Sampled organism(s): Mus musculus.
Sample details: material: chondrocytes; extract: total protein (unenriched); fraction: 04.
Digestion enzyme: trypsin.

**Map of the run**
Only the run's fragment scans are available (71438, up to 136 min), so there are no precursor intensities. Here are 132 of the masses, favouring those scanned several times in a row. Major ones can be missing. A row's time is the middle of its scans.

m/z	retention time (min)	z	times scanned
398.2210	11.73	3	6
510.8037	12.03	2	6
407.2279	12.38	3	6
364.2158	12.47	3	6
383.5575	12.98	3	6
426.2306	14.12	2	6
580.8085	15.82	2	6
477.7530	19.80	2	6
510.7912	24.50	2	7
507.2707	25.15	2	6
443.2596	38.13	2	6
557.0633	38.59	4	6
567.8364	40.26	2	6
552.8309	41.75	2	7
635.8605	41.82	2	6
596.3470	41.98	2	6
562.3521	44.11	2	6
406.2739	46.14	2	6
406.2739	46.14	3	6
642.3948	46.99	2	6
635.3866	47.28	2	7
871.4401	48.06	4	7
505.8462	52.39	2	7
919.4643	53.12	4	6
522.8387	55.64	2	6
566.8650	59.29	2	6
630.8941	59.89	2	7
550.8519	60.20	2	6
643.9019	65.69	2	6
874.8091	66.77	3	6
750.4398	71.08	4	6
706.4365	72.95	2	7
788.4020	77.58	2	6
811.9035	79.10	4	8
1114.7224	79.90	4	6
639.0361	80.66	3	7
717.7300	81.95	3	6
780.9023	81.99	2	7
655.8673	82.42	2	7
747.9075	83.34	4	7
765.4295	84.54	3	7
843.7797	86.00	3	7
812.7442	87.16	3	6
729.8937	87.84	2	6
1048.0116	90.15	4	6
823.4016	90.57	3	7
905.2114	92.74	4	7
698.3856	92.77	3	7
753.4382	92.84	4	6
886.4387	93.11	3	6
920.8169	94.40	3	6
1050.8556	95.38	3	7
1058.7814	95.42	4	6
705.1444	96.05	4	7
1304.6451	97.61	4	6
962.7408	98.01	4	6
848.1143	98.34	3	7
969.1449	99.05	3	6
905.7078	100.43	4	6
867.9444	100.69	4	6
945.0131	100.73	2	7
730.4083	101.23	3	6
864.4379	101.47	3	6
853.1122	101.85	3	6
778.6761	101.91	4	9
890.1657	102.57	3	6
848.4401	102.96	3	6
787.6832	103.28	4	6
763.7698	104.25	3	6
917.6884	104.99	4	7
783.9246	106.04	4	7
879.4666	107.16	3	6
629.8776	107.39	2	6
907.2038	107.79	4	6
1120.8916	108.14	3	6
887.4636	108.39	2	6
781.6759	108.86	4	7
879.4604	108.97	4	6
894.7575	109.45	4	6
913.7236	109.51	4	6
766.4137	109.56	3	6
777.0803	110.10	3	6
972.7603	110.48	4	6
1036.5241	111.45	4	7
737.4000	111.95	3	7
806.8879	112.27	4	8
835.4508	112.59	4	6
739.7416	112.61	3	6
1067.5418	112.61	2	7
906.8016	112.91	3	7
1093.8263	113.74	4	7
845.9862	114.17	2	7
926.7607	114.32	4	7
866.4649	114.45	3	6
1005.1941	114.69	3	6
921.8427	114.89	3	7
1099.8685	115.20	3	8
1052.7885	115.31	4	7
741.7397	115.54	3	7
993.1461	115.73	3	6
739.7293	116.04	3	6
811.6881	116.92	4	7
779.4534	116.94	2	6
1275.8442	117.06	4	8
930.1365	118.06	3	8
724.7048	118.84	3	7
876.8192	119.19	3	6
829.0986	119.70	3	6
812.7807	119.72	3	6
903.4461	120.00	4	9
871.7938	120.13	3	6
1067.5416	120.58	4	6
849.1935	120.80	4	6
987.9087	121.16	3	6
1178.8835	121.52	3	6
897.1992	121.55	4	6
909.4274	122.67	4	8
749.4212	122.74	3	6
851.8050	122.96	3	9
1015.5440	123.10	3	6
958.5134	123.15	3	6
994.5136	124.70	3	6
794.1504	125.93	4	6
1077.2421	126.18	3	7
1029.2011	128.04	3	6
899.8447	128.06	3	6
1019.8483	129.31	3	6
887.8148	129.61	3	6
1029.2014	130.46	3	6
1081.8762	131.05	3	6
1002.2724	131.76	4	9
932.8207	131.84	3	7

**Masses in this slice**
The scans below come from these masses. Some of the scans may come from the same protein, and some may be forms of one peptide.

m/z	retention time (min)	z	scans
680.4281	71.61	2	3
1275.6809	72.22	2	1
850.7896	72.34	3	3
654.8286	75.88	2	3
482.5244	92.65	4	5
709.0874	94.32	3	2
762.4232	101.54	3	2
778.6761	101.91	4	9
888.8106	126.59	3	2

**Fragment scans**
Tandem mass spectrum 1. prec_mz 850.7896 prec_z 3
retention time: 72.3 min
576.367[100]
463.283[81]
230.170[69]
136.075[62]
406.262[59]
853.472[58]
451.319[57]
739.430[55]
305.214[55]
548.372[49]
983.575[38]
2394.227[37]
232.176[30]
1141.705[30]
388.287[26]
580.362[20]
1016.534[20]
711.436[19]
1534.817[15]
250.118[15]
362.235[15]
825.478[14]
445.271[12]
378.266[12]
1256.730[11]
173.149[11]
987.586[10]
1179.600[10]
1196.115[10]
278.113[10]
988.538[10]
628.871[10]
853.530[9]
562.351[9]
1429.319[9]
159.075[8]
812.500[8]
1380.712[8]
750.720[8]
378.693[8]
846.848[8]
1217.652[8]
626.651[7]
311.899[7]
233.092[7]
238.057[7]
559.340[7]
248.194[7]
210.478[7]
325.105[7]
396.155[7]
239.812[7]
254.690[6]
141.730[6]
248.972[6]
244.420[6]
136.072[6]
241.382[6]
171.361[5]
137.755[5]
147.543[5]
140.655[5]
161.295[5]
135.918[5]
Possible sequences:
- [TMTpro]-TGLYNYYDDEK[TMTpro]EK[TMTpro] 0.99
Fragment annotation:
- y1, 451.319
- y2, 580.362
- y4, 1141.705
- y5, 1256.730
- y5^2, 628.871
- y7, 1534.817
- b1, 406.262
- b2, 463.283
- b3, 576.367
- b4, 739.430
- b5, 853.472
- b6, 1016.534
- b7, 1179.600
- y2-18, 562.351
- b2-18, 445.271
- a1, 378.266
- a3, 548.372
- a4, 711.436
- a5, 825.478
- a6, 988.538
- YN-28 internal, 250.118
- YN internal, 278.113
- immonium Y, 136.075
- whole tag, 305.214

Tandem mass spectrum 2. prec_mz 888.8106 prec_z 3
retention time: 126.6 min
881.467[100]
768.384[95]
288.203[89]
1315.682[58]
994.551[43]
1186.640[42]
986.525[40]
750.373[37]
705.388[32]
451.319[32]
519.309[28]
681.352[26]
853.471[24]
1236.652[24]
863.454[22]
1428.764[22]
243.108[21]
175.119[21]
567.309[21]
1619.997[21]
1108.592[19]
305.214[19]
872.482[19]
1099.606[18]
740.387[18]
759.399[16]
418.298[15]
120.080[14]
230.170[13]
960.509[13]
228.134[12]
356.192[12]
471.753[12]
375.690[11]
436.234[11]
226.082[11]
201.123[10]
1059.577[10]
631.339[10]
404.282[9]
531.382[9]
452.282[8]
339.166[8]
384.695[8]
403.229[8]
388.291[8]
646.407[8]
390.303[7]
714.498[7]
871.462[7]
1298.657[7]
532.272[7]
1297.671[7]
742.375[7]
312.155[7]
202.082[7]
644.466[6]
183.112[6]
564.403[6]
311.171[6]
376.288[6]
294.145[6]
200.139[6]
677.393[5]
Possible sequences:
- [TMTpro]-FDNSLINQIESLNIQVEDIR 0.99
Fragment annotation:
- y1, 175.119
- y2, 288.203
- y3, 403.229
- y4, 532.272
- y5, 631.339
- y6, 759.399
- y7, 872.482
- y8, 986.525
- y9, 1099.606
- y10, 1186.640
- y11, 1315.682
- y12, 1428.764
- b1, 452.282
- b2, 567.309
- b3, 681.352
- b4, 768.384
- b5, 881.467
- b6, 994.551
- b7, 1108.592
- b8, 1236.652
- y6-17, 742.375
- y11-18, 1297.671
- y11-17, 1298.657
- b4-18, 750.373
- b5-18, 863.454
- a4, 740.387
- a5, 853.471
- SL-18 internal, 183.112
- IN-28 internal, 200.139
- SL internal, 201.123
- NS internal, 202.082
- IN internal, 228.134
- NQ internal, 243.108
- INQ internal, 356.192
- immonium F, 120.080
- whole tag, 305.214

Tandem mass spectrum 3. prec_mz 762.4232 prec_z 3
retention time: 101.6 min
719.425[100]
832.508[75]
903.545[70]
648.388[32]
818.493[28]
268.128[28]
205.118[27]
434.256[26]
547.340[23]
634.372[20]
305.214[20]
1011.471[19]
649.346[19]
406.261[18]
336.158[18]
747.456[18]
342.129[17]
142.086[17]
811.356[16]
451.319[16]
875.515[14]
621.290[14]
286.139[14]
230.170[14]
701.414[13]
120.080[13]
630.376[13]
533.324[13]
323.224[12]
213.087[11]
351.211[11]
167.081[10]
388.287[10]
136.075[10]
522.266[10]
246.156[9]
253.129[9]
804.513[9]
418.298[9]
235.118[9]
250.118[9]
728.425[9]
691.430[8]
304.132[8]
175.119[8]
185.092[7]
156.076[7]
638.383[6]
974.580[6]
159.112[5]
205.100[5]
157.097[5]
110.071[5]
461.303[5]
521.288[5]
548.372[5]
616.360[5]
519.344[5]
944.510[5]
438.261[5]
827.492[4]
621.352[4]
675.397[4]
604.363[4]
Possible sequences:
- [TMTpro]-TDGALLVNAM[Oxidation]FFK[TMTpro]PH 0.85
Fragment annotation:
- y1, 156.076
- y2, 253.129
- b1, 406.261
- b2, 521.288
- b4, 649.346
- b6, 875.515
- b7, 974.580
- y2-18, 235.118
- a4, 621.352
- immonium H, 110.071
- immonium F, 120.080
- whole tag, 305.214

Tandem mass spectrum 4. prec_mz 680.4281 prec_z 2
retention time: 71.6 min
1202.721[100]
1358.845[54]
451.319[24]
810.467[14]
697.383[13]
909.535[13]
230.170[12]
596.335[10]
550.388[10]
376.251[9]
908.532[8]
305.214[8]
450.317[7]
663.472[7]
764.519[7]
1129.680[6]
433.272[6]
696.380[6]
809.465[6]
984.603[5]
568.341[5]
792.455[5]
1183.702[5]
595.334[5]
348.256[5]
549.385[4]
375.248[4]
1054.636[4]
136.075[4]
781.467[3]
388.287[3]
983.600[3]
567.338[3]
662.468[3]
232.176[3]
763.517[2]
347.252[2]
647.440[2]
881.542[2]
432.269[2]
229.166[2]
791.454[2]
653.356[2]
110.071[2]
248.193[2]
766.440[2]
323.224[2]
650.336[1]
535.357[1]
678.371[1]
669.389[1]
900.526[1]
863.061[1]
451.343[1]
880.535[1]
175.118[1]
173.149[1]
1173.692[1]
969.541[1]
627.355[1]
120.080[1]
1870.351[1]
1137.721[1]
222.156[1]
Possible sequences:
- [TMTpro]-AYGTIVK[TMTpro] 0.95
Fragment annotation:
- y1, 451.319
- y2, 550.388
- y3, 663.472
- y4, 764.519
- y6, 984.603
- b1, 376.251
- b3, 596.335
- b4, 697.383
- b5, 810.467
- b6, 909.535
- b5-18, 792.455
- a1, 348.256
- a3, 568.341
- a4, 669.389
- a6, 881.542
- immonium Y, 136.075
- whole tag, 305.214

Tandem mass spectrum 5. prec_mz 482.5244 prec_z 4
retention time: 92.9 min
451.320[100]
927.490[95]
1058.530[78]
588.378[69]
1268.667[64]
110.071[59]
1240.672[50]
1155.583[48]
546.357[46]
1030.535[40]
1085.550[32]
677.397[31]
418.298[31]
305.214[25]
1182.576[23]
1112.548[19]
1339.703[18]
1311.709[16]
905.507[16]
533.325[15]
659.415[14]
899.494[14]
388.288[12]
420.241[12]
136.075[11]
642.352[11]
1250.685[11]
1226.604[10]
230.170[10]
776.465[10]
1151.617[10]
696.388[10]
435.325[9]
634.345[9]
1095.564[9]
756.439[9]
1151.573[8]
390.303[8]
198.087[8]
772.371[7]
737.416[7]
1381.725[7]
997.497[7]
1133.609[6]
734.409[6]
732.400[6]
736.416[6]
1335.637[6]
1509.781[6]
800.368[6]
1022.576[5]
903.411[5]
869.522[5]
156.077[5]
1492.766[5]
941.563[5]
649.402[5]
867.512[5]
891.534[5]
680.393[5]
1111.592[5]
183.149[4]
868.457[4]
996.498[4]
Possible sequences:
- [TMTpro]-LQMVEMPLAHK[TMTpro] + a sodium ion in place of a proton (+21.982 Da) (site open) 0.90
Fragment annotation:
- y1, 451.320
- y2, 588.378
- y3, 659.415
- y7, 1151.617
- y8, 1250.685
- y9, 1381.725
- y10, 1509.781
- b1, 418.298
- b2, 546.357
- b3, 677.397
- b4, 776.465
- b5, 927.490
- b6, 1058.530
- b7, 1155.583
- b8, 1268.667
- b9, 1339.703
- y7-18, 1133.609
- y10-17, 1492.766
- a1, 390.303
- a3, 649.402
- a5, 899.494
- a6, 1030.535
- a8, 1240.672
- a9, 1311.709
- immonium H, 110.071
- whole tag, 305.214

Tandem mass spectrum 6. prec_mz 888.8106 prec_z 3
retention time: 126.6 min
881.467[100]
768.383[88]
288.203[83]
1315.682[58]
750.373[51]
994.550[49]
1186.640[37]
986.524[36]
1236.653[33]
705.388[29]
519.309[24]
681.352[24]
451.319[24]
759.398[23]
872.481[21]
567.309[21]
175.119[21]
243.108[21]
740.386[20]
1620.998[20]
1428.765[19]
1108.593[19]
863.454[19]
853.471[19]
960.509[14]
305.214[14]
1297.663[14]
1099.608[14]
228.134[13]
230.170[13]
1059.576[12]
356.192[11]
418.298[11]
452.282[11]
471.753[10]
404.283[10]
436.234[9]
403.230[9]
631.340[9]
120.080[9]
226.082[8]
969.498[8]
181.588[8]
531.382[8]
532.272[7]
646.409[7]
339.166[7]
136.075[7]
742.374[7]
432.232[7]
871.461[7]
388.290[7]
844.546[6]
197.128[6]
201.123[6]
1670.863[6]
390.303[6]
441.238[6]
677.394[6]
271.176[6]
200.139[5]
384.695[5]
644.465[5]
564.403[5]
Same precursor as scan 2 and at about the same time. Shared peaks include scan 2's y5, y6, y7, y8, y9, y10, y11 and y12.
Possible sequences:
- [TMTpro]-FDNSLINQIESLNIQVEDIR 0.99
Fragment annotation:
- y1, 175.119
- y2, 288.203
- y3, 403.230
- y4, 532.272
- y5, 631.340
- y6, 759.398
- y7, 872.481
- y8, 986.524
- y9, 1099.608
- y10, 1186.640
- y11, 1315.682
- y12, 1428.765
- y14, 1670.863
- b1, 452.282
- b2, 567.309
- b3, 681.352
- b4, 768.383
- b5, 881.467
- b6, 994.550
- b7, 1108.593
- b8, 1236.653
- y2-17, 271.176
- y6-17, 742.374
- y8-17, 969.498
- y11-18, 1297.663
- b4-18, 750.373
- b5-18, 863.454
- a4, 740.386
- a5, 853.471
- IN-28 internal, 200.139
- SL internal, 201.123
- IN internal, 228.134
- NQ internal, 243.108
- INQ internal, 356.192
- immonium F, 120.080
- whole tag, 305.214

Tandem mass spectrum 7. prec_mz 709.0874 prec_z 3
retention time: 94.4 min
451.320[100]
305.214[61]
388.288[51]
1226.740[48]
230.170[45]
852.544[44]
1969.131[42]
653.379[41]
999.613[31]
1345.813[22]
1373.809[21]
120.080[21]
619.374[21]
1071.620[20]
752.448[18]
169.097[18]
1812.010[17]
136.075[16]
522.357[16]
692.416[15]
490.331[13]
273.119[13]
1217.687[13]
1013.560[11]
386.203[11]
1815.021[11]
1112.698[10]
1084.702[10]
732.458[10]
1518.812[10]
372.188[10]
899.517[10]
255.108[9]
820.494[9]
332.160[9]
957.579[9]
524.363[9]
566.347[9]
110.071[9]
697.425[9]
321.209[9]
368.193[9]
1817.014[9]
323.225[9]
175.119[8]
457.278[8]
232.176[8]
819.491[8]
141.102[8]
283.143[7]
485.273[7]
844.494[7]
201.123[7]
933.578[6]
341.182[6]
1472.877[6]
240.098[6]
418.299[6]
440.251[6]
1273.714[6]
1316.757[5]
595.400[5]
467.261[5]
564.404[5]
Possible sequences:
- [TMTpro]-K[TMTpro]DFINFVSDK[TMTpro] 0.99
Fragment annotation:
- y1, 451.320
- y2, 566.347
- y3, 653.379
- y4, 752.448
- y5, 899.517
- y6, 1013.560
- y8, 1273.714
- b2, 852.544
- b3, 999.613
- b4, 1112.698
- b5, 1226.740
- b6, 1373.809
- b7, 1472.877
- a4, 1084.702
- a6, 1345.813
- immonium F, 120.080
- whole tag, 305.214

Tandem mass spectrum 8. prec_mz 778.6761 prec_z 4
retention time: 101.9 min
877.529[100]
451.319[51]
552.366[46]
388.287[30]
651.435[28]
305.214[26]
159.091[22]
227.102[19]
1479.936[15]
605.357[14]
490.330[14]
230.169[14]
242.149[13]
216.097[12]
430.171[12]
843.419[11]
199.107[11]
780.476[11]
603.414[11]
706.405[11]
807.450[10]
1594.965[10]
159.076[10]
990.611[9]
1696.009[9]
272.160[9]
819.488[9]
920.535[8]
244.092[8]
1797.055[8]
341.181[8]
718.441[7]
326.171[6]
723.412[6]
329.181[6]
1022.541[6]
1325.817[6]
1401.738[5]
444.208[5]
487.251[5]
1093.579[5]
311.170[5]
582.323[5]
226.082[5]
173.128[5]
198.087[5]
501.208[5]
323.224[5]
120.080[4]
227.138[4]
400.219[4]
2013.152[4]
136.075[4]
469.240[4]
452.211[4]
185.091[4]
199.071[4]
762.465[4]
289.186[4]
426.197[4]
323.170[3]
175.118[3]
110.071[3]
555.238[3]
Possible sequences:
- SALQSINEWASQTTDGK[TMTpro]LPEVTK[TMTpro] 0.99
Fragment annotation:
- y1, 451.319
- y2, 552.366
- y3, 651.435
- y4, 780.476
- y5, 877.529
- y6, 990.611
- y8, 1479.936
- y9, 1594.965
- y10, 1696.009
- y11, 1797.055
- b2, 159.076
- b3, 272.160
- b4, 400.219
- b5, 487.251
- b8, 843.419
- y4-18, 762.465
- b5-18, 469.240
- b6-18, 582.323
- QS-18 internal, 198.087
- PE-28 internal, 199.107
- QS internal, 216.097
- NE-18 internal, 226.082
- PE internal, 227.102
- LQ internal, 242.149
- NE internal, 244.092
- LQS-18 internal, 311.170
- PEV internal, 326.171
- LQS internal, 329.181
- NEW internal, 430.171
- SINE internal, 444.208
- GK[TMTpro] internal, 490.330
- NEWA internal, 501.208
- GK[TMTpro]L internal, 603.414
- DGK[TMTpro] internal, 605.357
- TDGK[TMTpro] internal, 706.405
- DGK[TMTpro]L internal, 718.441
- immonium W, 159.091
- whole tag, 305.214

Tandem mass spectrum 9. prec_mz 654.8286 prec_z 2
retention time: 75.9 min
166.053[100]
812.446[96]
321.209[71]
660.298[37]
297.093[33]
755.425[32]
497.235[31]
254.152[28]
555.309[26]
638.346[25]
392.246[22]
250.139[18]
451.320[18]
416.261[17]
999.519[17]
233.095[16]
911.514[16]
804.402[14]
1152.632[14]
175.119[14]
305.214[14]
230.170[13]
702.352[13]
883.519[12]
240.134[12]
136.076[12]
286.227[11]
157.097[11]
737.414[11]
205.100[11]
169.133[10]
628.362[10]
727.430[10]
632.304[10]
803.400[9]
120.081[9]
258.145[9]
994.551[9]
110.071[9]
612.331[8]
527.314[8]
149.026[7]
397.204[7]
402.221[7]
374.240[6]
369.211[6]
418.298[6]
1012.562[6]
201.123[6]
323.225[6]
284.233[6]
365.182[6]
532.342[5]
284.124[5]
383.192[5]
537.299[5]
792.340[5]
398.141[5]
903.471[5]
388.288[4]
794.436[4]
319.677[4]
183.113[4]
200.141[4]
Possible sequences:
- [TMTpro]-SYTVGVTMM[Oxidation] 0.98
Fragment annotation:
- y1, 166.053
- y2, 297.093
- y3, 398.141
- b1, 392.246
- b2, 555.309
- b4, 755.425
- b5, 812.446
- b6, 911.514
- b7, 1012.562
- y2-64, 233.095
- b2-18, 537.299
- b3-18, 638.346
- b4-18, 737.414
- b5-18, 794.436
- b7-18, 994.551
- a2, 527.314
- a3, 628.362
- a4, 727.430
- a6, 883.519
- VG internal, 157.097
- TV-18 internal, 183.113
- TV internal, 201.123
- TVG-18 internal, 240.134
- TVG internal, 258.145
- immonium Y, 136.076
- whole tag, 305.214

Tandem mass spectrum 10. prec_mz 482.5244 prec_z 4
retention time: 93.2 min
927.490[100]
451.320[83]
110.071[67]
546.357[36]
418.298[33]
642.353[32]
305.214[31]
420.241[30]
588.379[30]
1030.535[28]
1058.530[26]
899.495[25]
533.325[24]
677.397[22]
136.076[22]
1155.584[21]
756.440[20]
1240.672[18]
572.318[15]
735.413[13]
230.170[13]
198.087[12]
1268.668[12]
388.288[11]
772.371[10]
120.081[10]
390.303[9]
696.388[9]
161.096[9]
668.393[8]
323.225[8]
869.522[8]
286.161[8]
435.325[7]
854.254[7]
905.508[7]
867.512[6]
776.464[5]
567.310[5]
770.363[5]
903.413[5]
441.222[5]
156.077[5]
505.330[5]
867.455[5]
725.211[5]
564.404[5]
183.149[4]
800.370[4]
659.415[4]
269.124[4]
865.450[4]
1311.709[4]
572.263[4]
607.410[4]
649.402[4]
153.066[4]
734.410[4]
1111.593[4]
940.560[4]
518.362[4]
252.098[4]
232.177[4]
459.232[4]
Same precursor as scan 5 and at about the same time. Shared peaks include scan 5's b4, b5, b6, b7, b8, y1, y2 and y3.
Possible sequences:
- [TMTpro]-LQMVEMPLAHK[TMTpro], carrying a sodium ion in place of a proton (+21.982 Da) at an undetermined site 0.90
Fragment annotation:
- y1, 451.320
- y2, 588.379
- y3, 659.415
- b1, 418.298
- b2, 546.357
- b3, 677.397
- b4, 776.464
- b5, 927.490
- b6, 1058.530
- b7, 1155.584
- b8, 1268.668
- y7-18^2, 567.310
- a1, 390.303
- a2, 518.362
- a3, 649.402
- a5, 899.495
- a6, 1030.535
- a8, 1240.672
- immonium H, 110.071
- whole tag, 305.214

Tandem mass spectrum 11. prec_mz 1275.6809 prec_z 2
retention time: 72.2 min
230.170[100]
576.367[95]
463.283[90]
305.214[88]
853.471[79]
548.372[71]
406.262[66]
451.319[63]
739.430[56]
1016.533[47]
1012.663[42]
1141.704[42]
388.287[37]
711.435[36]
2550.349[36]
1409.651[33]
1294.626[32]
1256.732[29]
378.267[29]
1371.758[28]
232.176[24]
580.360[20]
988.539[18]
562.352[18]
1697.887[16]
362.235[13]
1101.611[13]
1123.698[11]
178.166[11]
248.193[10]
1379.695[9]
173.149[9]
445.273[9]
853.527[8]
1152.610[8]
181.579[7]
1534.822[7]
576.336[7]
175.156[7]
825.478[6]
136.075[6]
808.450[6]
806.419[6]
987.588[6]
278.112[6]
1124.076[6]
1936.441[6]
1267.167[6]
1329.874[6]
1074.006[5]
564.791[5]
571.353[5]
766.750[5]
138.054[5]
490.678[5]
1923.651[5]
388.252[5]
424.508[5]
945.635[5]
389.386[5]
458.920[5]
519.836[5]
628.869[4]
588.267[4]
Same neutral mass as scan 1, in a different charge state and at about the same time. The peaks in common include scan 1's b4, b5, b6, y1, y2, y4, y5 and y7.
Possible sequences:
- [TMTpro]-TGLYNYYDDEK[TMTpro]EK[TMTpro] 0.99
Fragment annotation:
- y1, 451.319
- y2, 580.360
- y3, 1012.663
- y4, 1141.704
- y5, 1256.732
- y6, 1371.758
- y7, 1534.822
- y8, 1697.887
- b1, 406.262
- b2, 463.283
- b3, 576.367
- b4, 739.430
- b5, 853.471
- b6, 1016.533
- b8, 1294.626
- b9, 1409.651
- y2-18, 562.352
- y4-18, 1123.698
- b2-18, 445.273
- a1, 378.267
- a3, 548.372
- a4, 711.435
- a5, 825.478
- a6, 988.539
- prec-17^2, 1267.167
- prec, 2550.349
- YN internal, 278.112
- DEK[TMTpro]E internal, 806.419
- immonium Y, 136.075
- whole tag, 305.214

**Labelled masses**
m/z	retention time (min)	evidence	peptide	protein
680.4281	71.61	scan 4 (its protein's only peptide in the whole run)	[TMTpro]-AYGTIVK[TMTpro]	Cibar1 (rests on one peptide)
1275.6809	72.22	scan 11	[TMTpro]-TGLYNYYDDEK[TMTpro]EK[TMTpro]	Serpinh1
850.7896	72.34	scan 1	[TMTpro]-TGLYNYYDDEK[TMTpro]EK[TMTpro]	Serpinh1
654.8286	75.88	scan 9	[TMTpro]-SYTVGVTMM[Oxidation]	Serpinh1
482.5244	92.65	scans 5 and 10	[TMTpro]-LQMVEMPLAHK[TMTpro] with a sodium ion in place of a proton (+21.982 Da); the site is not settled	Serpinh1
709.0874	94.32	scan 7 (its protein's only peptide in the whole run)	[TMTpro]-K[TMTpro]DFINFVSDK[TMTpro]	Tmx1 (rests on one peptide)
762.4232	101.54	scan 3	[TMTpro]-TDGALLVNAM[Oxidation]FFK[TMTpro]PH	Serpinh1
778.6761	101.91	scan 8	SALQSINEWASQTTDGK[TMTpro]LPEVTK[TMTpro]	Serpinh1
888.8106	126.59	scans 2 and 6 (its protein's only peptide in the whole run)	[TMTpro]-FDNSLINQIESLNIQVEDIR	Loxl2 (rests on one peptide)

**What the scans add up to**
- Scans 1, 3, 5, 8, 9, 10 and 11: 5 peptides of Serpin H1 (Serpinh1, P19324). These scans cover residues 167-189, 194-208, 228-236 and 239-262 of its 417 residues.